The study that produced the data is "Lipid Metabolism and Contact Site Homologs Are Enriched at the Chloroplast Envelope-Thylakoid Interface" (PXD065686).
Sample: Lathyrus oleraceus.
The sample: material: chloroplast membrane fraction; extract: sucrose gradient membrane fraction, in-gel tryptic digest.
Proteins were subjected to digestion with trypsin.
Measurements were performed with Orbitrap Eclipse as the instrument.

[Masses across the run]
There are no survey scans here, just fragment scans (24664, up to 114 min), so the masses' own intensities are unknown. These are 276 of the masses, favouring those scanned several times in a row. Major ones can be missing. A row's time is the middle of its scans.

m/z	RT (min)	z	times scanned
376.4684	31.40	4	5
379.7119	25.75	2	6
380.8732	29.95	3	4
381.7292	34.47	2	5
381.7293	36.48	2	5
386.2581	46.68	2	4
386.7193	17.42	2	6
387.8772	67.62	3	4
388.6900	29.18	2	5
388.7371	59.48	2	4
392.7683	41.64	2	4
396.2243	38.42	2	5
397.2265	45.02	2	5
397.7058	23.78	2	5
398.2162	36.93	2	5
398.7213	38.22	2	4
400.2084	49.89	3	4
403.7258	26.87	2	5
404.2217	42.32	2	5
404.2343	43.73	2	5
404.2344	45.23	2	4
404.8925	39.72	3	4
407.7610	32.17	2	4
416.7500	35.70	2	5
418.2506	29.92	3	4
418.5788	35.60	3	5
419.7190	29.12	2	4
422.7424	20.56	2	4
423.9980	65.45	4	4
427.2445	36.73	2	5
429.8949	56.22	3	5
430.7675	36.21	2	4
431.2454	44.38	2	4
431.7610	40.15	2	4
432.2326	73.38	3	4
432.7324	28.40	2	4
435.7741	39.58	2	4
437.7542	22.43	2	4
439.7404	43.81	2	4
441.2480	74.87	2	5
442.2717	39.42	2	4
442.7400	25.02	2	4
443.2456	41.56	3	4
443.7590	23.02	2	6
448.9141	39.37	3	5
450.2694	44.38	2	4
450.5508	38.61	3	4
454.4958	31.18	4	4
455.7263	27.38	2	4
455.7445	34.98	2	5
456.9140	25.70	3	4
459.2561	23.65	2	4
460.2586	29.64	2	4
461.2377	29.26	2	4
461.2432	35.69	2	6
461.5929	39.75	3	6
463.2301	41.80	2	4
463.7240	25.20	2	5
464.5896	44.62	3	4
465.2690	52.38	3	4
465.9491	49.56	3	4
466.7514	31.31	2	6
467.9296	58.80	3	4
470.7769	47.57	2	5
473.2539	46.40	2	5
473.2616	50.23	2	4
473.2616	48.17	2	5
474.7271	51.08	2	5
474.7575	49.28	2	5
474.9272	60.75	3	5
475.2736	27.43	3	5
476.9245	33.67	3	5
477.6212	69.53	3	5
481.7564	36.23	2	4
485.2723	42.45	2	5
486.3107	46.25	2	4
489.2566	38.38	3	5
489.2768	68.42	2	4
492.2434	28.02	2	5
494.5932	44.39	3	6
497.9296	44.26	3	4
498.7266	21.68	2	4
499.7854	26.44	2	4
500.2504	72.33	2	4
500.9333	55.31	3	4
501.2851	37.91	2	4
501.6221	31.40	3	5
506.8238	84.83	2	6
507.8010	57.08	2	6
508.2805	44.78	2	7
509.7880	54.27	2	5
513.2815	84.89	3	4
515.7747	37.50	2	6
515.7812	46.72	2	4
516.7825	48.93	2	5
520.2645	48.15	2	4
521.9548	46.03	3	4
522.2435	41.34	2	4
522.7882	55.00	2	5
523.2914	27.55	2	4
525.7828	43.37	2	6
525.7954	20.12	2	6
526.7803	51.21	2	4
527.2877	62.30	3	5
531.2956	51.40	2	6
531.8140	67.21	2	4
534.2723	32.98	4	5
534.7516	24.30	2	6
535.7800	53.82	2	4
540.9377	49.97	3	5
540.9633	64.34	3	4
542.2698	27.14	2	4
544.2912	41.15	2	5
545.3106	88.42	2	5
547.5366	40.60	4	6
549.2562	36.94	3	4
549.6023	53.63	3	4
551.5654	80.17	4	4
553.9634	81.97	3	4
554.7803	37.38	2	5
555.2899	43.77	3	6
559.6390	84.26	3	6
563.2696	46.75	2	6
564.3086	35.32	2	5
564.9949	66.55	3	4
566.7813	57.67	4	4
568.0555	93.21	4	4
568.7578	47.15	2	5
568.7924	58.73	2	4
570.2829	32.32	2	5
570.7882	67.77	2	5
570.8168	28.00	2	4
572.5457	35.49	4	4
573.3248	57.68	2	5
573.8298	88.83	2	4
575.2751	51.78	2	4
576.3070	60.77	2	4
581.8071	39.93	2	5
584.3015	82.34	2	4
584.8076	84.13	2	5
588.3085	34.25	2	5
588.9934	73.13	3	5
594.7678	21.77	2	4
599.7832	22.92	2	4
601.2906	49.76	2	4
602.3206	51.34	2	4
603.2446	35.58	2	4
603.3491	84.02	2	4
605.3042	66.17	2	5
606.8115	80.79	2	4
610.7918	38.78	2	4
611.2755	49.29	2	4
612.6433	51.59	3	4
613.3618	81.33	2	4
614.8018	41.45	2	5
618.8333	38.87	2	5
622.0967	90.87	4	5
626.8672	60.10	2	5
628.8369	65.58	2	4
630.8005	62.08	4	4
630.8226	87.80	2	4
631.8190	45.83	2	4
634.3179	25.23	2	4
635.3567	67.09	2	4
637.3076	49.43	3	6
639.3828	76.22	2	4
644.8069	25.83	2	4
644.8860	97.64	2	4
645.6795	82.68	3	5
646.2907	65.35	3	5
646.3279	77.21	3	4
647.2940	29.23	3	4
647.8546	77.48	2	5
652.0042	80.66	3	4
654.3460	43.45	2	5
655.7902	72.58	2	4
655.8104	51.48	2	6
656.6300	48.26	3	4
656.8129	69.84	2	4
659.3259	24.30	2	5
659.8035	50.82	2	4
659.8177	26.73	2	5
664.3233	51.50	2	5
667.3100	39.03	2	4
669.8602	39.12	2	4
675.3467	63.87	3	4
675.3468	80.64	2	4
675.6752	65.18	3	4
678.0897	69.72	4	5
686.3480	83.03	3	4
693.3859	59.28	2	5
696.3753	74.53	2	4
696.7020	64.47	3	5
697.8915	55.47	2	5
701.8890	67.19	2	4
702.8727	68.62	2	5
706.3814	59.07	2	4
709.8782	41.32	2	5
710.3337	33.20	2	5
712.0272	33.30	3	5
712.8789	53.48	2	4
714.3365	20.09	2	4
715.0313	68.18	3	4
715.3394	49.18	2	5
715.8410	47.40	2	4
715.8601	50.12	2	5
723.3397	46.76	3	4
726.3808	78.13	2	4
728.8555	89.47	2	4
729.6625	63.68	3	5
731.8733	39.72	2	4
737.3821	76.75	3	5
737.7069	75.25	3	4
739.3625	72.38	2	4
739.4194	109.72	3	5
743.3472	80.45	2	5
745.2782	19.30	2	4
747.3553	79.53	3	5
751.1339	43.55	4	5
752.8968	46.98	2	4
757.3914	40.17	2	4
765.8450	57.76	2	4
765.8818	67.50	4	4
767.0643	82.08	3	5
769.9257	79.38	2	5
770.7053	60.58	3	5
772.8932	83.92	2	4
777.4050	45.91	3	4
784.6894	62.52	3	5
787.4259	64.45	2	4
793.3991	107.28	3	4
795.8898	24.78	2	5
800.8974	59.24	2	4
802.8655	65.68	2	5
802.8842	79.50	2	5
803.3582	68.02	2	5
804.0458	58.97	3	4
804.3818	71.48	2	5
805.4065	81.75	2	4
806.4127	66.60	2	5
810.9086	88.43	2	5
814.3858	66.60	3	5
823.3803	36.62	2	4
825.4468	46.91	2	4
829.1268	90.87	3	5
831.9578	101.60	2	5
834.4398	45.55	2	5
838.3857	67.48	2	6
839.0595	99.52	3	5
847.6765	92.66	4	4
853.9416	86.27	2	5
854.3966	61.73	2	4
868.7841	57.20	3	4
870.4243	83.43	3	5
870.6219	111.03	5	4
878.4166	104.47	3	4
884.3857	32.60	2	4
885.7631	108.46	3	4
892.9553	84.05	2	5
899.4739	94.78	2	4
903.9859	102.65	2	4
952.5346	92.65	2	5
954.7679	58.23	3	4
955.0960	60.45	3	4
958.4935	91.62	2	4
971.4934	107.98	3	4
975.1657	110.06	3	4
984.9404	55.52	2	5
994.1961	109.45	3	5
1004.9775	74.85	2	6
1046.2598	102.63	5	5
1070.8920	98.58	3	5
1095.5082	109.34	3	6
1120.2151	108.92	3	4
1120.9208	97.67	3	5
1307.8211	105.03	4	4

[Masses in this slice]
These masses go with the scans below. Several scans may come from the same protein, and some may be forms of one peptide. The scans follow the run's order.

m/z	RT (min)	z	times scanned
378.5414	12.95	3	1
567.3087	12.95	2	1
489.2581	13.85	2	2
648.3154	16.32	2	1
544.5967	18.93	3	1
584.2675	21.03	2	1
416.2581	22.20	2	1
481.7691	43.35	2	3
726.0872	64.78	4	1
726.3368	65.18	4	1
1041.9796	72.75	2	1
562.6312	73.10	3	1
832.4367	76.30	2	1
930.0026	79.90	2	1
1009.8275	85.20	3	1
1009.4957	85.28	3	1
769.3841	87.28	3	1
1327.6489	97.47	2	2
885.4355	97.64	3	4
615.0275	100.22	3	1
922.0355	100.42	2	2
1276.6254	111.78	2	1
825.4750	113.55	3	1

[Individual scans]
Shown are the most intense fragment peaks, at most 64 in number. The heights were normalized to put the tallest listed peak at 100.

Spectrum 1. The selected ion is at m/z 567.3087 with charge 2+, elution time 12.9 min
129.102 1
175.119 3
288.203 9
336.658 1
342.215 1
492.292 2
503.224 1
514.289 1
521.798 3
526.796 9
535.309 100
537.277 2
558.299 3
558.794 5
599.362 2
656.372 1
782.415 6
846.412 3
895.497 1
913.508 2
Putative peptide: RKEGM(+15.99)VELR
Probability: 0.90
Source protein: Protein TRIGALACTOSYLDIACYLGLYCEROL 4, chloroplastic (KIW84_046252, A0A9D5AVA2)
Assignments:
175.119 → y1
288.203 → y2
535.309 → parent-CH4SO²⁺
558.299 → parent-H2O²⁺
558.794 → parent-NH3²⁺
656.372 → y6-CH4SO
782.415 → b7-CH4SO
846.412 → b7
895.497 → b8-CH4SO
913.508 → y8-CH4SO

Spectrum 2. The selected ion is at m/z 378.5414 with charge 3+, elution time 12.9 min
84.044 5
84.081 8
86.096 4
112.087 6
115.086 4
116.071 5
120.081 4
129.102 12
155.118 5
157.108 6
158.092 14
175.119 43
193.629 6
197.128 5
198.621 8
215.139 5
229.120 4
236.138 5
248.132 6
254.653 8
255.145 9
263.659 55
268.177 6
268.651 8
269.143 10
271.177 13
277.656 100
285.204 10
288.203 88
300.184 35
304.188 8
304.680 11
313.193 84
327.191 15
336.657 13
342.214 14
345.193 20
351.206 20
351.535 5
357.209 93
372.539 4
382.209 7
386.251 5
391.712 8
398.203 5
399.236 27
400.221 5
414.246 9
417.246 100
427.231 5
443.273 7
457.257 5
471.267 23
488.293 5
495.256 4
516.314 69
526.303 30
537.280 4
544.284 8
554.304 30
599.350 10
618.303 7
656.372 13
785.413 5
Putative peptide: RKEGM(+15.99)VELR
Probability: 0.99
Source protein: Protein TRIGALACTOSYLDIACYLGLYCEROL 4, chloroplastic (KIW84_046252, A0A9D5AVA2)
Assignments:
84.044 → imm E-H2O
84.081 → imm K-NH3
86.096 → imm L/I
112.087 → imm R-NH3
157.108 → y1-H2O
158.092 → y1-NH3
175.119 → y1
198.621 → b3-H2O²⁺
236.138 → b4²⁺
268.177 → b2-NH3
271.177 → y2-NH3
285.204 → b2
288.203 → y2
357.209 → parent-CH4SO³⁺
372.539 → parent-H2O³⁺
386.251 → a3
399.236 → y3-H2O
400.221 → y3-NH3
414.246 → b3
417.246 → y3
443.273 → a4
471.267 → b4
516.314 → y4
554.304 → b5-CH4SO
599.350 → y5-CH4SO
618.303 → b5
656.372 → y6-CH4SO
785.413 → y7-CH4SO

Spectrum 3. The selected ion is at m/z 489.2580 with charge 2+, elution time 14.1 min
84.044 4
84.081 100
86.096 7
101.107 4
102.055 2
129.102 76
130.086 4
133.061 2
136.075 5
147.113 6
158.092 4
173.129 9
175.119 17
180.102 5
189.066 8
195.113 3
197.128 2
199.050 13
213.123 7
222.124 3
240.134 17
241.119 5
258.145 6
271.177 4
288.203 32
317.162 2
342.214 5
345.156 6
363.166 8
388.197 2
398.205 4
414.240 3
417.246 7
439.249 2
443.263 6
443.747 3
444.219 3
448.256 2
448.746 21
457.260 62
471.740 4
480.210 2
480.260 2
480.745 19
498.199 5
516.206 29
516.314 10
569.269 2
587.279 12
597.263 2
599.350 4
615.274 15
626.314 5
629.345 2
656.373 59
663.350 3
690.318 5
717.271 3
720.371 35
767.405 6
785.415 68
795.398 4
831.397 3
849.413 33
Relative to scan 2, this peptide measures about 156.10 Da lighter. Recurring here: that scan's y1, y2, y3 and y4. Moved by the same mass: that scan's b3 to 258.145 (b2 here).
Putative peptide: KEGM(+15.99)VELR
Probability: 0.99
Source protein: Protein TRIGALACTOSYLDIACYLGLYCEROL 4, chloroplastic (KIW84_046252, A0A9D5AVA2)
Assignments:
84.044 → imm E-H2O
84.081 → imm K-NH3
86.096 → imm L/I
101.107 → a1
102.055 → imm E
158.092 → y1-NH3
175.119 → y1
240.134 → b2-H2O
241.119 → b2-NH3
258.145 → b2
271.177 → y2-NH3
288.203 → y2
398.205 → b4-CH4SO
417.246 → y3
457.260 → parent-CH4SO²⁺
480.745 → parent-NH3²⁺
516.314 → y4
599.350 → y5-CH4SO
626.314 → b6-CH4SO
656.373 → y6-CH4SO
663.350 → y5
690.318 → b6
720.371 → y6
785.415 → y7-CH4SO
831.397 → y7-H2O
849.413 → y7

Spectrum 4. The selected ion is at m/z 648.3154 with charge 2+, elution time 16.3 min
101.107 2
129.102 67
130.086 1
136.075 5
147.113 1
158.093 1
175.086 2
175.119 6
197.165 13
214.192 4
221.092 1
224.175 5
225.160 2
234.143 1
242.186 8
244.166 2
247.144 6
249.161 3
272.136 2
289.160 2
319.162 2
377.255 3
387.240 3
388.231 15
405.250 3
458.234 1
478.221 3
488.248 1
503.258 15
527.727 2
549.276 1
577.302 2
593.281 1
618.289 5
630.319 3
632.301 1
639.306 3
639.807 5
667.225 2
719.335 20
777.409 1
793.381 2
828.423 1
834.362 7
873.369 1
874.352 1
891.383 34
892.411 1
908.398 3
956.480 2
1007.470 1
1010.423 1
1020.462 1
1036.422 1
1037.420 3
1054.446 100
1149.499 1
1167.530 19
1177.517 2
Putative peptide: KIYGDTDDVNR
Probability: 0.99
Source protein: Magnesium-protoporphyrin IX methyltransferase C-terminal domain-containing protein (KIW84_071032, A0A9D4VH96)
Assignments:
101.107 → a1
136.075 → imm Y
158.093 → y1-NH3
175.119 → y1
214.192 → a2
221.092 → int. YG
224.175 → b2-H2O
225.160 → b2-NH3
242.186 → b2
272.136 → y2-NH3
289.160 → y2
377.255 → a3
387.240 → b3-H2O
388.231 → y3
405.250 → b3
503.258 → y4
527.727 → y9²⁺
577.302 → b5
618.289 → y5
639.306 → parent-H2O²⁺
639.807 → parent-NH3²⁺
719.335 → y6
793.381 → b7
834.362 → y7
873.369 → y8-H2O
874.352 → y8-NH3
891.383 → y8
908.398 → b8
1007.470 → b9
1037.420 → y9-NH3
1054.446 → y9
1167.530 → y10

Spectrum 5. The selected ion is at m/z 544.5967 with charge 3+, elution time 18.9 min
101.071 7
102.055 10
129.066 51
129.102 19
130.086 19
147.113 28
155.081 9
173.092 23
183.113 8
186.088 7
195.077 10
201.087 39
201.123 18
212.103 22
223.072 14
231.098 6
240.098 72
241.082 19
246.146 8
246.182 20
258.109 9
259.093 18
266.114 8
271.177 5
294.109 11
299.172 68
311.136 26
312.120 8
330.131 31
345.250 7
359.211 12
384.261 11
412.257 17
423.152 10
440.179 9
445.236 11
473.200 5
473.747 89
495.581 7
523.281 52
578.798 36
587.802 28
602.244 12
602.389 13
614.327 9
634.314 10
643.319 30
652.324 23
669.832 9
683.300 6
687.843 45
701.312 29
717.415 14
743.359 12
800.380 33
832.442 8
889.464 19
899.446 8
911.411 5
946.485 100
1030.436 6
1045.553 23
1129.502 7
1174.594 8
Putative peptide: EQAEEVGGDDKEVVK
Probability: 0.99
Source protein: Magnesium-protoporphyrin IX methyltransferase C-terminal domain-containing protein (KIW84_071032, A0A9D4VH96)
Assignments:
101.071 → imm Q
102.055 → a1
129.102 → y1-H2O
130.086 → y1-NH3
147.113 → y1
173.092 → int. AE-CO
201.087 → int. AE
231.098 → int. EE-CO
240.098 → b2-H2O
241.082 → b2-NH3
246.182 → y2
258.109 → b2
259.093 → int. EE
311.136 → b3-H2O
312.120 → b3-NH3
330.131 → int. AEE
345.250 → y3
359.211 → y6²⁺
440.179 → b4-H2O
445.236 → y8²⁺
473.747 → y9²⁺
523.281 → y10²⁺
578.798 → y11-H2O²⁺
587.802 → y11²⁺
602.389 → y5
643.319 → y12-H2O²⁺
652.324 → y12²⁺
687.843 → y13²⁺
717.415 → y6
743.359 → y14-NH3²⁺
832.442 → y7
889.464 → y8
946.485 → y9
1045.553 → y10
1174.594 → y11

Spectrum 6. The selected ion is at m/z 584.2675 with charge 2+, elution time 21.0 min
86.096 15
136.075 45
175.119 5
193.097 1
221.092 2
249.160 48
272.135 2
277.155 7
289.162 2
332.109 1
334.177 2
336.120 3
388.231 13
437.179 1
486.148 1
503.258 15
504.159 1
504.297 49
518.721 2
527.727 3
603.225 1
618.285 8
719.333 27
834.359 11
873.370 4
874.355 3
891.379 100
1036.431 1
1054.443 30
Relative to scan 4, the neutral mass is about 128.10 Da lighter. The peaks in common include that scan's y3, y4, y5, y6, y7, y8, y9 and y9²⁺. Moved by the same mass: that scan's b3 to 277.155 (b2 here).
Putative peptide: IYGDTDDVNR
Probability: 0.99
Source protein: Magnesium-protoporphyrin IX methyltransferase C-terminal domain-containing protein (KIW84_071032, A0A9D4VH96)
Assignments:
86.096 → imm L/I
136.075 → imm Y
175.119 → y1
193.097 → int. YG-CO
221.092 → int. YG
249.160 → a2
272.135 → y2-NH3
277.155 → b2
289.162 → y2
332.109 → int. DTD
334.177 → b3
336.120 → int. YGD
388.231 → y3
503.258 → y4
518.721 → y9-H2O²⁺
527.727 → y9²⁺
618.285 → y5
719.333 → y6
834.359 → y7
873.370 → y8-H2O
874.355 → y8-NH3
891.379 → y8
1036.431 → y9-H2O
1054.443 → y9

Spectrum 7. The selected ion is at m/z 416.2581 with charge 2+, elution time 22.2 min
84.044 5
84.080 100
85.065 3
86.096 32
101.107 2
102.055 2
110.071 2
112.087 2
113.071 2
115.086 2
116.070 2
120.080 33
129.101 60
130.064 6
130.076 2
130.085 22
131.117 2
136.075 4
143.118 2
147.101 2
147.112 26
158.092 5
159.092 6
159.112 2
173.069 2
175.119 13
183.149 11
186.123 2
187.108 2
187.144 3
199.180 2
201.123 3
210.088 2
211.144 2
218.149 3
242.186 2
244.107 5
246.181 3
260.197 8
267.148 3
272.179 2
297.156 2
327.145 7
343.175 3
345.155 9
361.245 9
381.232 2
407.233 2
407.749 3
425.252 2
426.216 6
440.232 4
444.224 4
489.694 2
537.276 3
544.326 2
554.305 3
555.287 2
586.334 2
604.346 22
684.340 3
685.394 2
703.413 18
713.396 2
Putative peptide: KVGWTIK
Probability: 0.99
Source protein: Magnesium-protoporphyrin IX methyltransferase C-terminal domain-containing protein (KIW84_071032, A0A9D4VH96)
Assignments:
84.080 → imm K-NH3
86.096 → imm L/I
101.107 → a1
129.101 → y1-H2O
130.085 → y1-NH3
147.112 → y1
159.092 → imm W
211.144 → b2-NH3
242.186 → y2-H2O
260.197 → y2
327.145 → int. GWT-H2O
343.175 → int. VGW
345.155 → int. GWT
361.245 → y3
407.749 → parent-NH3²⁺
444.224 → int. VGWT
554.305 → b5-H2O
555.287 → b5-NH3
586.334 → y5-H2O
604.346 → y5
703.413 → y6

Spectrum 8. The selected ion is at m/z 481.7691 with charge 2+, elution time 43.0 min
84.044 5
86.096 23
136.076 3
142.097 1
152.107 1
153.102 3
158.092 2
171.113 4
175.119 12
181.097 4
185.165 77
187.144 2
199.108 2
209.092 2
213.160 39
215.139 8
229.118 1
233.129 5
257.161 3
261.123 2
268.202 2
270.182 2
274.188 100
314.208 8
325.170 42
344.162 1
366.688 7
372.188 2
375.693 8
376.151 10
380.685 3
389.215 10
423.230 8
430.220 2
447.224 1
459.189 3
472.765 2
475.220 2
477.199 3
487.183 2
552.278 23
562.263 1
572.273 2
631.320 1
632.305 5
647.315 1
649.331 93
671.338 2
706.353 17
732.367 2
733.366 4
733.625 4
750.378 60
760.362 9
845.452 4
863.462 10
Putative peptide: VLTPYDVR
Probability: 0.99
Source protein: Protein TRIGALACTOSYLDIACYLGLYCEROL 4, chloroplastic (KIW84_046252, A0A9D5AVA2)
Assignments:
86.096 → imm L/I
136.076 → imm Y
158.092 → y1-NH3
171.113 → int. TP-CO
175.119 → y1
181.097 → int. TP-H2O
185.165 → a2
187.144 → int. LT-CO
199.108 → int. TP
213.160 → b2
215.139 → int. LT
233.129 → int. PY-CO
257.161 → y2-NH3
261.123 → int. PY
274.188 → y2
314.208 → b3
325.170 → y5²⁺
366.688 → y6-H2O²⁺
372.188 → y3-NH3
375.693 → y6²⁺
376.151 → int. PYD
389.215 → y3
423.230 → y7-H2O²⁺
472.765 → parent-H2O²⁺
475.220 → int. PYDV
477.199 → int. TPYD
552.278 → y4
631.320 → y5-H2O
632.305 → y5-NH3
649.331 → y5
671.338 → b6-H2O
732.367 → y6-H2O
750.378 → y6
845.452 → y7-H2O
863.462 → y7

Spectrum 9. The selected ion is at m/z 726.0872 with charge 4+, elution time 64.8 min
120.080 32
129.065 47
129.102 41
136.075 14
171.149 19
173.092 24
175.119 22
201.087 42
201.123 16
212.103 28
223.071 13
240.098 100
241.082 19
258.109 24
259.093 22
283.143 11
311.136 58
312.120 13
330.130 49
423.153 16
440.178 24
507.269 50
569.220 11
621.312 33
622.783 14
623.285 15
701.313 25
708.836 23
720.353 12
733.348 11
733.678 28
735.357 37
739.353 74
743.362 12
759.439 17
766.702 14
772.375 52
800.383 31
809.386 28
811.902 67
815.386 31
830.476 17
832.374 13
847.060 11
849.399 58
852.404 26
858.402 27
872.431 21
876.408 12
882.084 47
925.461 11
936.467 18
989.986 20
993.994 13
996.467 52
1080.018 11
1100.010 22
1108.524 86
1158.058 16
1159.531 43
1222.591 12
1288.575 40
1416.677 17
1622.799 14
Against scan 5, this peptide measures about 1269.55 Da heavier. Shared peaks include scan 5's b2. Shifted by that mass, divided by the ion's charge: that scan's y1 to 1416.677 (y11 here), y6²⁺ to 993.994 (y16²⁺ here), y8²⁺ to 1080.018 (y18²⁺ here), y9²⁺ to 1108.524 (y19²⁺ here), y10²⁺ to 1158.058 (y20²⁺ here).
Putative peptide: EQAEEVGGDDKEVVKEYFNNNGFQR
Probability: 0.99
Source protein: Magnesium-protoporphyrin IX methyltransferase C-terminal domain-containing protein (KIW84_071032, A0A9D4VH96)
Assignments:
120.080 → imm F
136.075 → imm Y
173.092 → int. AE-CO
175.119 → y1
201.087 → int. AE
240.098 → b2-H2O
241.082 → b2-NH3
258.109 → b2
259.093 → int. EE
311.136 → b3-H2O
312.120 → b3-NH3
330.130 → int. AEE
440.178 → b4-H2O
507.269 → y4
569.220 → b5-H2O
621.312 → y5
708.836 → y11²⁺
720.353 → y18³⁺
735.357 → y6
739.353 → y19³⁺
772.375 → y20³⁺
815.386 → y21³⁺
832.374 → y7-NH3
849.399 → y7
858.402 → y22³⁺
872.431 → y14²⁺
882.084 → y23³⁺
936.467 → y15²⁺
993.994 → y16²⁺
996.467 → y8
1080.018 → y18²⁺
1100.010 → y19-NH3²⁺
1108.524 → y19²⁺
1158.058 → y20²⁺
1159.531 → y9
1222.591 → y21²⁺
1288.575 → y10
1416.677 → y11

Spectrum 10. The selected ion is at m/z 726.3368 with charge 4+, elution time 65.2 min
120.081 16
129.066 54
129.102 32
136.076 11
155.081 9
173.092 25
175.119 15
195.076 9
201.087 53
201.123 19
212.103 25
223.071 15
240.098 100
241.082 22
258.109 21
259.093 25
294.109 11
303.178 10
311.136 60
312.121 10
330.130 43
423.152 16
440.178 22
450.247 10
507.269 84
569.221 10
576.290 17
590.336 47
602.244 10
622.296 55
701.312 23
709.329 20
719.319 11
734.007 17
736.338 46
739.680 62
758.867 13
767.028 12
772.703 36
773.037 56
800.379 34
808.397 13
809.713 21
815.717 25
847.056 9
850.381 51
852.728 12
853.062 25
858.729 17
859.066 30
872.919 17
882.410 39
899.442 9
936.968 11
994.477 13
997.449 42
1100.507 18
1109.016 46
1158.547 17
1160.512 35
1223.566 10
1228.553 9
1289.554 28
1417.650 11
Relative to scan 9, this peptide measures about 1.00 Da heavier. Shared peaks include that scan's b2, y1 and y4. Moved by the same mass: that scan's y5 to 622.296, y6 to 736.338, y7 to 850.381, y8 to 997.449, y9 to 1160.512.
Putative peptide: EQAEEVGGDDKEVVKEYFNNN(+0.98)GFQR
Probability: 0.99
Source protein: Magnesium-protoporphyrin IX methyltransferase C-terminal domain-containing protein (KIW84_071032, A0A9D4VH96)
Assignments:
120.081 → imm F
136.076 → imm Y
173.092 → int. AE-CO
175.119 → y1
201.087 → int. AE
240.098 → b2-H2O
241.082 → b2-NH3
258.109 → b2
259.093 → int. EE
303.178 → y2
311.136 → b3-H2O
312.121 → b3-NH3
330.130 → int. AEE
440.178 → b4-H2O
450.247 → y3
507.269 → y4
569.221 → b5-H2O
622.296 → y5
709.329 → y11²⁺
736.338 → y6
739.680 → y19³⁺
758.867 → y12²⁺
772.703 → y20³⁺
773.037 → y20³⁺+i
808.397 → y13²⁺
815.717 → y21³⁺
850.381 → y7
858.729 → y22³⁺
859.066 → y22³⁺+i
872.919 → y14²⁺
882.410 → y23³⁺
936.968 → y15²⁺
994.477 → y16²⁺
997.449 → y8
1100.507 → y19-NH3²⁺
1109.016 → y19²⁺
1158.547 → y20²⁺
1160.512 → y9
1289.554 → y10
1417.650 → y11

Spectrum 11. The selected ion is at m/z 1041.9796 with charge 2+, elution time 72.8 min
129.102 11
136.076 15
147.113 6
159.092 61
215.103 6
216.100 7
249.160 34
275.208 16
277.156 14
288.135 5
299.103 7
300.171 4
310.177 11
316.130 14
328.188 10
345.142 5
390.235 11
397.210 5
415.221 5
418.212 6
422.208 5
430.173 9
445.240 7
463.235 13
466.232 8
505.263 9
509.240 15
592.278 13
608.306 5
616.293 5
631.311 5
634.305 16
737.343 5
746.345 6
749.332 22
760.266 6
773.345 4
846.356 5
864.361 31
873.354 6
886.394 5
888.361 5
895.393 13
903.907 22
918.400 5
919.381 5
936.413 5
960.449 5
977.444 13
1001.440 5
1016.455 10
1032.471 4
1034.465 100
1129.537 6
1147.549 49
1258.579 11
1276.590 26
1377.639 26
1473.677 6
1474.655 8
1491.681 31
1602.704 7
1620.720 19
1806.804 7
Putative peptide: YLWENTEIGIDDEDDKK
Probability: 0.99
Source protein: Protein TRIGALACTOSYLDIACYLGLYCEROL 4, chloroplastic (KIW84_046252, A0A9D5AVA2)
Assignments:
129.102 → y1-H2O
136.076 → imm Y
147.113 → y1
159.092 → imm W
216.100 → int. NT
249.160 → a2
275.208 → y2
277.156 → b2
288.135 → int. WE-CO
300.171 → int. LW
316.130 → int. WE
345.142 → int. ENT
390.235 → y3
430.173 → int. WEN
463.235 → b3
505.263 → y4
592.278 → b4
616.293 → y5-H2O
634.305 → y5
737.343 → y13-H2O²⁺
746.345 → y13²⁺
749.332 → y6
846.356 → y7-H2O
864.361 → y7
895.393 → y15-NH3²⁺
903.907 → y15²⁺
918.400 → b7-H2O
919.381 → b7-NH3
936.413 → b7
960.449 → y16²⁺
977.444 → y8
1016.455 → y9-H2O
1032.471 → b8-NH3
1034.465 → y9
1129.537 → y10-H2O
1147.549 → y10
1258.579 → y11-H2O
1276.590 → y11
1377.639 → y12
1473.677 → y13-H2O
1474.655 → y13-NH3
1491.681 → y13
1602.704 → y14-H2O
1620.720 → y14
1806.804 → y15

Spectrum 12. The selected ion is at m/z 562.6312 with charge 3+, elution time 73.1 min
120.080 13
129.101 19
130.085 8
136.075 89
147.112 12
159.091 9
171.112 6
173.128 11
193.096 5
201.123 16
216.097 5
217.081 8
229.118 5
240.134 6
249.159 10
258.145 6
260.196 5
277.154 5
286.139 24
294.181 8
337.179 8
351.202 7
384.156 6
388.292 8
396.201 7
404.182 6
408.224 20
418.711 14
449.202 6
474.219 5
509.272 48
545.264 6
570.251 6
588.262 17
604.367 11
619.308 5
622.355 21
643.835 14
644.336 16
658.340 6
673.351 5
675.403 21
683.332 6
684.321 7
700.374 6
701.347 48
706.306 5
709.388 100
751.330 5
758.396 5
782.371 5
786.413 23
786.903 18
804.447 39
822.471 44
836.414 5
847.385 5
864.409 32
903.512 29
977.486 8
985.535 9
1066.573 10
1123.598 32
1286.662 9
Putative peptide: TDEKNIYISITGGFK
Probability: 0.99
Source protein: Rieske domain-containing protein (KIW84_025467, A0A9D5BDL3)
Assignments:
120.080 → imm F
129.101 → y1-H2O
130.085 → y1-NH3
136.075 → imm Y
147.112 → y1
173.128 → int. IS-CO
201.123 → int. IS
216.097 → int. TGG
217.081 → b2
240.134 → int. EK-H2O
258.145 → int. EK
277.154 → y2-NH3
294.181 → y2
351.202 → y3
408.224 → y4
474.219 → b4
509.272 → y5
570.251 → b5-H2O
588.262 → b5
622.355 → y6
673.351 → a6
683.332 → b6-H2O
684.321 → b6-NH3
701.347 → b6
709.388 → y7
822.471 → y8
836.414 → a7
847.385 → b7-NH3
864.409 → b7
977.486 → b8
985.535 → y9
Likely also present: IGDLYGYVEATDKIK/3 at m/z 562.30, with b2 171.112, y2 260.196, b3 286.139, y3 388.292, y5 604.367, b6 619.308, y6 675.403, b7 782.371, y7 804.447, y8 903.512, y9 1066.573, y10 1123.598, y11 1286.662

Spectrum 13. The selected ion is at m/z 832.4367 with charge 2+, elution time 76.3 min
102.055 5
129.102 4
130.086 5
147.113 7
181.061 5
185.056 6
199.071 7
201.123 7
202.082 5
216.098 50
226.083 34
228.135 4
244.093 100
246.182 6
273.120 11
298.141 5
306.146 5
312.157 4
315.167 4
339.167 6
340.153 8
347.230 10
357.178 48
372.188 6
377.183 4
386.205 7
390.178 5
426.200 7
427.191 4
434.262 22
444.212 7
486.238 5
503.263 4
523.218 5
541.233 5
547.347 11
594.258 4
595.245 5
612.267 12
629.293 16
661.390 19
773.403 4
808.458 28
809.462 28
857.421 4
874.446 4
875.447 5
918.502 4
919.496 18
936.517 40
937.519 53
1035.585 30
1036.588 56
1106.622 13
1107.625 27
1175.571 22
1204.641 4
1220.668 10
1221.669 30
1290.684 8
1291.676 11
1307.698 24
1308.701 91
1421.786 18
Putative peptide: NEISNAVQFNLSTVK
Probability: 0.99
Source protein: Protein TRIGALACTOSYLDIACYLGLYCEROL 4, chloroplastic (KIW84_046252, A0A9D5AVA2)
Assignments:
102.055 → imm E
129.102 → y1-H2O
130.086 → y1-NH3
147.113 → y1
201.123 → int. IS
202.082 → int. SN
216.098 → a2
226.083 → b2-H2O
228.135 → int. VQ
244.093 → b2
246.182 → y2
273.120 → int. SNA
315.167 → int. ISN
339.167 → b3-H2O
340.153 → b3-NH3
347.230 → y3
357.178 → b3
372.188 → int. SNAV
386.205 → int. ISNA
390.178 → int. QFN
426.200 → b4-H2O
434.262 → y4
444.212 → b4
503.263 → int. QFNL
547.347 → y5
612.267 → b6-NH3
629.293 → b6
661.390 → y6
808.458 → y7
809.462 → y7+i
918.502 → y8-H2O
919.496 → y8-NH3
936.517 → y8
1035.585 → y9
1106.622 → y10
1220.668 → y11
1307.698 → y12

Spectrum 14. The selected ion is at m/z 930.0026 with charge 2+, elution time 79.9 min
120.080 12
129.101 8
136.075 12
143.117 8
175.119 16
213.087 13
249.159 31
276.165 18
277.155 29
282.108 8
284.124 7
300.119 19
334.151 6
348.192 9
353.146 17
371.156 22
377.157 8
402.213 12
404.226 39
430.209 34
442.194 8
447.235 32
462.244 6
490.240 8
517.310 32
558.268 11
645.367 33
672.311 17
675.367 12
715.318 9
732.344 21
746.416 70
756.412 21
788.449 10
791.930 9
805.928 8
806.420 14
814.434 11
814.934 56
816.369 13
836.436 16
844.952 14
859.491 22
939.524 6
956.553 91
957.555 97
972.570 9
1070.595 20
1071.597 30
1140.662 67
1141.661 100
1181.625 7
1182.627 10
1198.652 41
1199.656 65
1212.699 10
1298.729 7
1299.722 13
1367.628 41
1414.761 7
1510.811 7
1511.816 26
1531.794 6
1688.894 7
Putative peptide: no peptide assigned

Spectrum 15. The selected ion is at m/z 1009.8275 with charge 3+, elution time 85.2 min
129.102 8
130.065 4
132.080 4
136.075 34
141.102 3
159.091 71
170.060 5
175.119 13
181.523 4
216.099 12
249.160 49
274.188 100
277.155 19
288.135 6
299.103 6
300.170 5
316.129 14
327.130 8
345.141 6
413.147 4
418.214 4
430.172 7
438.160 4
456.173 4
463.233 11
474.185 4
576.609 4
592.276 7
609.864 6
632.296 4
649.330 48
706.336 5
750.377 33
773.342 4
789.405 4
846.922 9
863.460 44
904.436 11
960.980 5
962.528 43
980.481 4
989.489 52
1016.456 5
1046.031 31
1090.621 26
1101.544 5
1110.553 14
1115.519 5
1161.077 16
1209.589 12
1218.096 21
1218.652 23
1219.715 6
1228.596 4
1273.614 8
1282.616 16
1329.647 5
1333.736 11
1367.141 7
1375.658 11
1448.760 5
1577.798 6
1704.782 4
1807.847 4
Putative peptide: YLWENTEIGIDDEDDKKVLTPYDVR at M+1
Probability: 0.99
Source protein: Protein TRIGALACTOSYLDIACYLGLYCEROL 4, chloroplastic (KIW84_046252, A0A9D5AVA2)
Assignments:
136.075 → imm Y
159.091 → imm W
175.119 → y1
216.099 → int. NT
249.160 → a2
274.188 → y2
277.155 → b2
288.135 → int. WE-CO
300.170 → int. LW
316.129 → int. WE
327.130 → int. ENT-H2O
345.141 → int. ENT
430.172 → int. WEN
463.233 → b3
474.185 → int. ENTE
592.276 → b4
609.864 → y10²⁺
649.330 → y5
750.377 → y6
789.405 → y13²⁺
846.922 → y14²⁺
863.460 → y7
904.436 → y15²⁺
960.980 → y16²⁺
962.528 → y8
980.481 → y17-H2O²⁺
989.489 → y17²⁺
1046.031 → y18²⁺
1090.621 → y9
1101.544 → y19-H2O²⁺
1110.553 → y19²⁺
1161.077 → y20²⁺
1209.589 → y21-NH3²⁺
1218.096 → y21²⁺
1273.614 → y22-H2O²⁺
1282.616 → y22²⁺
1333.736 → y11
1367.141 → y23-NH3²⁺
1375.658 → y23²⁺
1448.760 → y12

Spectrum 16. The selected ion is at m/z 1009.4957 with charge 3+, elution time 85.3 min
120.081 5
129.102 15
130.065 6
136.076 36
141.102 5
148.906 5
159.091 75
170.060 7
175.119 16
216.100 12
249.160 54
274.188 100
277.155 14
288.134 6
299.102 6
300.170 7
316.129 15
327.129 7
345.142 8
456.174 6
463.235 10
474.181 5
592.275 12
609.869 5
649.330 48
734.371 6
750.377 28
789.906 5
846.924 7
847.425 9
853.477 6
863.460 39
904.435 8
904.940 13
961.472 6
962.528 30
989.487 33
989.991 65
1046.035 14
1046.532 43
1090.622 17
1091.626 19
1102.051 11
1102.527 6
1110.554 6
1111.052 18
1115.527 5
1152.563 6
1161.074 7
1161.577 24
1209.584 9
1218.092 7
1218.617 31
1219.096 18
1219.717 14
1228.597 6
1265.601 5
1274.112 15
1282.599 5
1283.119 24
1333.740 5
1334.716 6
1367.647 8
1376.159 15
Against scan 11, the neutral mass is about 943.52 Da heavier. Recurring here: that scan's b2, b3 and b4. Moved by the same mass, divided by the ion's charge: that scan's y1 to 1090.622 (y9 here), y3 to 1333.740 (y11 here), y13²⁺ to 1218.092 (y21²⁺ here).
Putative peptide: YLWENTEIGIDDEDDKKVLTPYDVR
Probability: 0.99
Source protein: Protein TRIGALACTOSYLDIACYLGLYCEROL 4, chloroplastic (KIW84_046252, A0A9D5AVA2)
Assignments:
136.076 → imm Y
159.091 → imm W
175.119 → y1
216.100 → int. NT
249.160 → a2
274.188 → y2
277.155 → b2
288.134 → int. WE-CO
300.170 → int. LW
316.129 → int. WE
327.129 → int. ENT-H2O
345.142 → int. ENT
463.235 → b3
474.181 → int. ENTE
592.275 → b4
609.869 → y10²⁺
649.330 → y5
750.377 → y6
846.924 → y14²⁺
847.425 → y14²⁺+i
863.460 → y7
904.435 → y15²⁺
904.940 → y15²⁺+i
962.528 → y8
989.487 → y17²⁺
989.991 → y17²⁺+i
1046.035 → y18²⁺
1090.622 → y9
1091.626 → y9+i
1102.051 → y19-NH3²⁺
1110.554 → y19²⁺
1152.563 → y20-NH3²⁺
1161.074 → y20²⁺
1209.584 → y21-NH3²⁺
1218.092 → y21²⁺
1274.112 → y22-NH3²⁺
1282.599 → y22²⁺
1333.740 → y11

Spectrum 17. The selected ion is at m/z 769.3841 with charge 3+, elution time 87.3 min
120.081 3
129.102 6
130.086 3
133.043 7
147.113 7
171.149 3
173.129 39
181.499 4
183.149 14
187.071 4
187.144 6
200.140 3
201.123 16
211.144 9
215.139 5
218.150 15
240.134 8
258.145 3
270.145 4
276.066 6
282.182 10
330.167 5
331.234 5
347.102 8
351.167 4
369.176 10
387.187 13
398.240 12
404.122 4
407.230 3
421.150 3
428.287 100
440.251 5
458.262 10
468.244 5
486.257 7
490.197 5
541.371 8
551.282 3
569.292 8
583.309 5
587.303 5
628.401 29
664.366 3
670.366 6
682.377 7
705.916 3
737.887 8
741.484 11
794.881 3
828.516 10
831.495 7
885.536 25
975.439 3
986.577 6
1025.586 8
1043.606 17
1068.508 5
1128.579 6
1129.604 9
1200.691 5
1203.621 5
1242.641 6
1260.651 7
Putative peptide: SLEGVTIC(+57.02)DAGC(+57.02)GTGSLSIPLAK
Probability: 0.99
Source protein: Magnesium-protoporphyrin IX methyltransferase C-terminal domain-containing protein (KIW84_071032, A0A9D4VH96)
Assignments:
129.102 → y1-H2O
130.086 → y1-NH3
133.043 → imm C(cam)
147.113 → y1
173.129 → a2
183.149 → int. IP-CO
187.071 → int. EG
187.144 → int. TI-CO
200.140 → y2-H2O
201.123 → b2
211.144 → int. IP
215.139 → int. TI
218.150 → y2
240.134 → int. GVT-H2O
258.145 → int. GVT
276.066 → int. C(+57.02)D
282.182 → int. PLA
330.167 → b3
331.234 → y3
347.102 → int. C(+57.02)DA
369.176 → b4-H2O
387.187 → b4
404.122 → int. C(+57.02)DAG
428.287 → y4
458.262 → a5
468.244 → b5-H2O
486.257 → b5
490.197 → int. TIC(+57.02)D
541.371 → y5
569.292 → b6-H2O
587.303 → b6
628.401 → y6
682.377 → b7-H2O
741.484 → y7
794.881 → y16-H2O²⁺
828.516 → y8
885.536 → y9
975.439 → b9
986.577 → y10
1025.586 → y11-H2O
1043.606 → y11
1203.621 → y12
1242.641 → y13-H2O
1260.651 → y13

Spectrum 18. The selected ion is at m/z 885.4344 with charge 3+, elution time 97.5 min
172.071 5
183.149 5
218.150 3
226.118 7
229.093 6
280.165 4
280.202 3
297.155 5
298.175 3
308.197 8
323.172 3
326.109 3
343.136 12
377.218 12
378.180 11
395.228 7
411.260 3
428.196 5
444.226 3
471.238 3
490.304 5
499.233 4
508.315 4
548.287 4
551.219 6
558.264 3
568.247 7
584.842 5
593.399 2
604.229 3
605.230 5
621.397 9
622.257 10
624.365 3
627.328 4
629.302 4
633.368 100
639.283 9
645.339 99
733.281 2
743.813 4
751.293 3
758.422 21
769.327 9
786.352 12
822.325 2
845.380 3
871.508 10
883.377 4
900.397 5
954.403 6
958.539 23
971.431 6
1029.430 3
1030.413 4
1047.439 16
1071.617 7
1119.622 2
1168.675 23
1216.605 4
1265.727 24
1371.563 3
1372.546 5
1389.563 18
Putative peptide: NGGNPQAFNATDSDPPLSLLPGLC(+57.02)AK
Probability: 0.99
Source protein: Protein TRIGALACTOSYLDIACYLGLYCEROL 4, chloroplastic (KIW84_046252, A0A9D5AVA2)
Assignments:
172.071 → b2
218.150 → y2
226.118 → int. PQ
229.093 → b3
280.165 → int. PLS-H2O
297.155 → int. PQA
298.175 → int. PLS
308.197 → int. PPL
323.172 → y6²⁺
326.109 → b4-NH3
343.136 → b4
378.180 → y3
395.228 → int. PPLS
411.260 → int. PLSL
428.196 → int. PGLC(+57.02)
444.226 → int. PQAF
499.233 → int. PGLC(+57.02)A
508.315 → int. PPLSL
548.287 → y5
551.219 → b6-NH3
558.264 → int. PQAFN
568.247 → b6
584.842 → y11²⁺
621.397 → int. PPLSLL
622.257 → b7-NH3
624.365 → y12-H2O²⁺
629.302 → int. PQAFNA
633.368 → y12²⁺
639.283 → b7
645.339 → y6
758.422 → y7
769.327 → b8-NH3
786.352 → b8
871.508 → y8
900.397 → b9
954.403 → b10-NH3
958.539 → y9
971.431 → b10
1071.617 → y10
1168.675 → y11
1265.727 → y12
1371.563 → b14-H2O
1372.546 → b14-NH3
1389.563 → b14

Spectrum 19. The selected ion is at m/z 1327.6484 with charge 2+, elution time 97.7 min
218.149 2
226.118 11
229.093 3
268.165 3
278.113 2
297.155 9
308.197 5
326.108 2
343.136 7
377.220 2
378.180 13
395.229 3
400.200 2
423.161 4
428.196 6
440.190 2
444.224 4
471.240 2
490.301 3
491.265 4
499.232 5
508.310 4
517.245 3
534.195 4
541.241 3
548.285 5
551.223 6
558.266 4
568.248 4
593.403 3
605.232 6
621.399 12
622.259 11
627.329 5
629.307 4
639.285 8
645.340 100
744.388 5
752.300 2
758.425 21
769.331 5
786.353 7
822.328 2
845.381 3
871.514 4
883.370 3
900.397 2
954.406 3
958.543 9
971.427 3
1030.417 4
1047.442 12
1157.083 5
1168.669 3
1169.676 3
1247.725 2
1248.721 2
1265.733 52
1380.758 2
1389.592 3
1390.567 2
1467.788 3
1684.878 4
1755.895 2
Same neutral mass as scan 18, in a different charge state and at about the same time. The peaks in common include that scan's y3, y5, y6, y7, y8, y9, y11 and y12.
Putative peptide: NGGNPQAFNATDSDPPLSLLPGLC(+57.02)AK
Probability: 0.99
Source protein: Protein TRIGALACTOSYLDIACYLGLYCEROL 4, chloroplastic (KIW84_046252, A0A9D5AVA2)
Assignments:
218.149 → y2
226.118 → int. PQ
229.093 → b3
268.165 → int. LPG
297.155 → int. PQA
308.197 → int. PPL
326.108 → b4-NH3
343.136 → b4
378.180 → y3
395.229 → int. PPLS
423.161 → b5-NH3
428.196 → int. PGLC(+57.02)
440.190 → b5
444.224 → int. PQAF
491.265 → y4
499.232 → int. PGLC(+57.02)A
508.310 → int. PPLSL
548.285 → y5
551.223 → b6-NH3
558.266 → int. PQAFN
568.248 → b6
621.399 → int. PPLSLL
622.259 → b7-NH3
629.307 → int. PQAFNA
639.285 → b7
645.340 → y6
758.425 → y7
769.331 → b8-NH3
786.353 → b8
871.514 → y8
883.370 → b9-NH3
900.397 → b9
954.406 → b10-NH3
958.543 → y9
971.427 → b10
1168.669 → y11
1169.676 → y11+i
1247.725 → y12-H2O
1248.721 → y12-H2O+i
1265.733 → y12
1380.758 → y13
1467.788 → y14

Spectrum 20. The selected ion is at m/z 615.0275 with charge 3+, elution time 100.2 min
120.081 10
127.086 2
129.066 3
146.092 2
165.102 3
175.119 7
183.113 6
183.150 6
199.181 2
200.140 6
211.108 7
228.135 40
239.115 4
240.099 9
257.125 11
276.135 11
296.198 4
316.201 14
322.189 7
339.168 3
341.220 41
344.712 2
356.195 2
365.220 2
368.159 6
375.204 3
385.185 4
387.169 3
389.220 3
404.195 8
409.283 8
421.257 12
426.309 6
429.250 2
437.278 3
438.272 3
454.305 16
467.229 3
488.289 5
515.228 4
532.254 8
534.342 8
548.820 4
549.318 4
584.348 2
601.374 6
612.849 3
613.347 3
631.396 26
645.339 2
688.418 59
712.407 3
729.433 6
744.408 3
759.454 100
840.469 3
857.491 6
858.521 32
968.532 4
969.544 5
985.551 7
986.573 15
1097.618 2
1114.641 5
Putative peptide: LNLIFQQQVAGPIVFR
Probability: 0.99
Source protein: Protein TRIGALACTOSYLDIACYLGLYCEROL 4, chloroplastic (KIW84_046252, A0A9D5AVA2)
Assignments:
120.081 → imm F
129.066 → int. AG
175.119 → y1
200.140 → a2
211.108 → b2-NH3
228.135 → b2
257.125 → int. QQ
276.135 → int. FQ
316.201 → y5²⁺
322.189 → y2
341.220 → b3
344.712 → y6²⁺
356.195 → int. QQV
385.185 → int. QQQ
389.220 → int. IFQ
404.195 → int. FQQ
421.257 → y3
426.309 → a4
437.278 → b4-NH3
454.305 → b4
488.289 → int. NLIF
532.254 → int. FQQQ
534.342 → y4
584.348 → b5-NH3
601.374 → b5
631.396 → y5
688.418 → y6
712.407 → b6-NH3
729.433 → b6
759.454 → y7
840.469 → b7-NH3
857.491 → b7
858.521 → y8
968.532 → b8-NH3
969.544 → b8-NH3+i
985.551 → b8
986.573 → y9
1097.618 → y10-NH3
1114.641 → y10

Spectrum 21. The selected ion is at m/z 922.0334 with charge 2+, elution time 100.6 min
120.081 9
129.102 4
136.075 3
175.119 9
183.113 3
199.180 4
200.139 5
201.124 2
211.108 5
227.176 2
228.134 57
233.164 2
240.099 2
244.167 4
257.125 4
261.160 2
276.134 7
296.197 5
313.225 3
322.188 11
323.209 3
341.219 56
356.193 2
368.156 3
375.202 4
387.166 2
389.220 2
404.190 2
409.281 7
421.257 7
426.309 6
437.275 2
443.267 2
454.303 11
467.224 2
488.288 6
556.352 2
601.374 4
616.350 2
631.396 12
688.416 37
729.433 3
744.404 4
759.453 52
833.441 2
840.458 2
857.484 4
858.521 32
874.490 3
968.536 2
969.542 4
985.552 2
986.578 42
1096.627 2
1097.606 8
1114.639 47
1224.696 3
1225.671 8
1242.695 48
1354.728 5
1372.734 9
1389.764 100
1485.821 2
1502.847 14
The same neutral mass as scan 20, in a different charge state and at about the same time. Shared peaks include scan 20's y2, y3, y5, y6, y7, y8, y9 and y10.
Putative peptide: LNLIFQQQVAGPIVFR
Probability: 0.99
Source protein: Protein TRIGALACTOSYLDIACYLGLYCEROL 4, chloroplastic (KIW84_046252, A0A9D5AVA2)
Assignments:
120.081 → imm F
175.119 → y1
199.180 → int. LI-CO
200.139 → a2
211.108 → b2-NH3
227.176 → int. LI
228.134 → b2
233.164 → int. IF-CO
257.125 → int. QQ
261.160 → int. IF
276.134 → int. FQ
313.225 → a3
322.188 → y2
323.209 → b3-H2O
341.219 → b3
356.193 → int. QQV
389.220 → int. IFQ
421.257 → y3
426.309 → a4
437.275 → b4-NH3
454.303 → b4
488.288 → int. NLIF
601.374 → b5
631.396 → y5
688.416 → y6
729.433 → b6
759.453 → y7
840.458 → b7-NH3
857.484 → b7
858.521 → y8
985.552 → b8
986.578 → y9
1097.606 → y10-NH3
1114.639 → y10
1225.671 → y11-NH3
1242.695 → y11
1372.734 → y12-NH3
1389.764 → y12
1485.821 → y13-NH3
1502.847 → y13

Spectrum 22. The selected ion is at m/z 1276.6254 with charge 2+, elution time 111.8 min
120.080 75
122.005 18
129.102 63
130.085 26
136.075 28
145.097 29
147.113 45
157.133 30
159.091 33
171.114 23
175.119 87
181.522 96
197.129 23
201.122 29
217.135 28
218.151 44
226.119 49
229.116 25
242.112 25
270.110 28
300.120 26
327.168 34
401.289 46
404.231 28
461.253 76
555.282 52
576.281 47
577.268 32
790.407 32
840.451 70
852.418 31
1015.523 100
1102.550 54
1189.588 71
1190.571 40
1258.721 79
Putative peptide: TAIDSSFWDLNISSPQTLDGWAK
Probability: 0.90
Source protein: Protein TRIGALACTOSYLDIACYLGLYCEROL 4, chloroplastic (KIW84_046252, A0A9D5AVA2)
Assignments:
120.080 → imm F
129.102 → y1-H2O
130.085 → y1-NH3
145.097 → a2
147.113 → y1
159.091 → imm W
201.122 → y2-NH3
218.151 → y2
226.119 → int. PQ
327.168 → int. PQT
404.231 → y3
461.253 → y4
555.282 → int. PQTLD
576.281 → y5
790.407 → y7
1015.523 → y9
1102.550 → y10
1189.588 → y11
1190.571 → y21²⁺

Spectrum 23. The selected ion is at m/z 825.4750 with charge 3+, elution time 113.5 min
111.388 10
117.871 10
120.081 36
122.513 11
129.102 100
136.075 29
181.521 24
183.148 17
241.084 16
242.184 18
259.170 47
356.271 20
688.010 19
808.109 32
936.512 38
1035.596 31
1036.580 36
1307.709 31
Putative peptide: KLIVDIKNEISNAVQFNLSTVK at M+1
Probability: 0.60
Also possible: anything else 0.40
Source protein: Protein TRIGALACTOSYLDIACYLGLYCEROL 4, chloroplastic (KIW84_046252, A0A9D5AVA2), if the peptide is right
Assignments:
120.081 → imm F
129.102 → y1-H2O
242.184 → b2
936.512 → y8
1035.596 → y9
1307.709 → y12

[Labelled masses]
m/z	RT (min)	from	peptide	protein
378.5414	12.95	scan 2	RKEGM(+15.99)VELR	Protein TRIGALACTOSYLDIACYLGLYCEROL 4, chloroplastic (A0A9D5AVA2)
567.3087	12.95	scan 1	RKEGM(+15.99)VELR	Protein TRIGALACTOSYLDIACYLGLYCEROL 4, chloroplastic (A0A9D5AVA2)
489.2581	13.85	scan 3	KEGM(+15.99)VELR	Protein TRIGALACTOSYLDIACYLGLYCEROL 4, chloroplastic (A0A9D5AVA2)
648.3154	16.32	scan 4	KIYGDTDDVNR	Magnesium-protoporphyrin IX methyltransferase C-terminal domain-containing protein (A0A9D4VH96)
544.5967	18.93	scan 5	EQAEEVGGDDKEVVK	Magnesium-protoporphyrin IX methyltransferase C-terminal domain-containing protein (A0A9D4VH96)
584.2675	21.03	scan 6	IYGDTDDVNR	Magnesium-protoporphyrin IX methyltransferase C-terminal domain-containing protein (A0A9D4VH96)
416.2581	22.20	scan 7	KVGWTIK	Magnesium-protoporphyrin IX methyltransferase C-terminal domain-containing protein (A0A9D4VH96)
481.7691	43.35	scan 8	VLTPYDVR	Protein TRIGALACTOSYLDIACYLGLYCEROL 4, chloroplastic (A0A9D5AVA2)
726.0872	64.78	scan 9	EQAEEVGGDDKEVVKEYFNNNGFQR	Magnesium-protoporphyrin IX methyltransferase C-terminal domain-containing protein (A0A9D4VH96)
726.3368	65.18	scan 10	EQAEEVGGDDKEVVKEYFNNN(+0.98)GFQR	Magnesium-protoporphyrin IX methyltransferase C-terminal domain-containing protein (A0A9D4VH96)
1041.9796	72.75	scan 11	YLWENTEIGIDDEDDKK	Protein TRIGALACTOSYLDIACYLGLYCEROL 4, chloroplastic (A0A9D5AVA2)
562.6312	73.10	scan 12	TDEKNIYISITGGFK	Rieske domain-containing protein (A0A9D5BDL3)
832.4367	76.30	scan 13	NEISNAVQFNLSTVK	Protein TRIGALACTOSYLDIACYLGLYCEROL 4, chloroplastic (A0A9D5AVA2)
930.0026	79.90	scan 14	unlabelled	-
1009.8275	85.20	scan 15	YLWENTEIGIDDEDDKKVLTPYDVR at M+1	Protein TRIGALACTOSYLDIACYLGLYCEROL 4, chloroplastic (A0A9D5AVA2)
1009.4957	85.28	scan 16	YLWENTEIGIDDEDDKKVLTPYDVR	Protein TRIGALACTOSYLDIACYLGLYCEROL 4, chloroplastic (A0A9D5AVA2)
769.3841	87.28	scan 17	SLEGVTIC(+57.02)DAGC(+57.02)GTGSLSIPLAK	Magnesium-protoporphyrin IX methyltransferase C-terminal domain-containing protein (A0A9D4VH96)
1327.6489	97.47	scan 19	NGGNPQAFNATDSDPPLSLLPGLC(+57.02)AK	Protein TRIGALACTOSYLDIACYLGLYCEROL 4, chloroplastic (A0A9D5AVA2)
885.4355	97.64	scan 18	NGGNPQAFNATDSDPPLSLLPGLC(+57.02)AK	Protein TRIGALACTOSYLDIACYLGLYCEROL 4, chloroplastic (A0A9D5AVA2)
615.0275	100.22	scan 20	LNLIFQQQVAGPIVFR	Protein TRIGALACTOSYLDIACYLGLYCEROL 4, chloroplastic (A0A9D5AVA2)
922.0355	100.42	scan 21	LNLIFQQQVAGPIVFR	Protein TRIGALACTOSYLDIACYLGLYCEROL 4, chloroplastic (A0A9D5AVA2)
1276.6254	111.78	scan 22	TAIDSSFWDLNISSPQTLDGWAK	Protein TRIGALACTOSYLDIACYLGLYCEROL 4, chloroplastic (A0A9D5AVA2)
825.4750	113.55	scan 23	KLIVDIKNEISNAVQFNLSTVK at M+1 (uncertain)	Protein TRIGALACTOSYLDIACYLGLYCEROL 4, chloroplastic (A0A9D5AVA2), if the peptide is right

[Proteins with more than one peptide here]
- Scans 1, 2, 3, 8, 11, 13, 15, 16, 18, 19, 20, 21 and 22: 9 peptides of Protein TRIGALACTOSYLDIACYLGLYCEROL 4, chloroplastic (KIW84_046252, A0A9D5AVA2). These scans cover residues 6-28, 110-124, 226-251, 261-285, 395-410 and 455-463 of its 467 residues. Scan 23 may belong here too.
- Scans 4, 5, 6, 7, 9, 10 and 17: 6 peptides of Magnesium-protoporphyrin IX methyltransferase C-terminal domain-containing protein (KIW84_071032, A0A9D4VH96). These scans cover residues 87-111, 114-124, 149-171 and 293-299 of its 319 residues.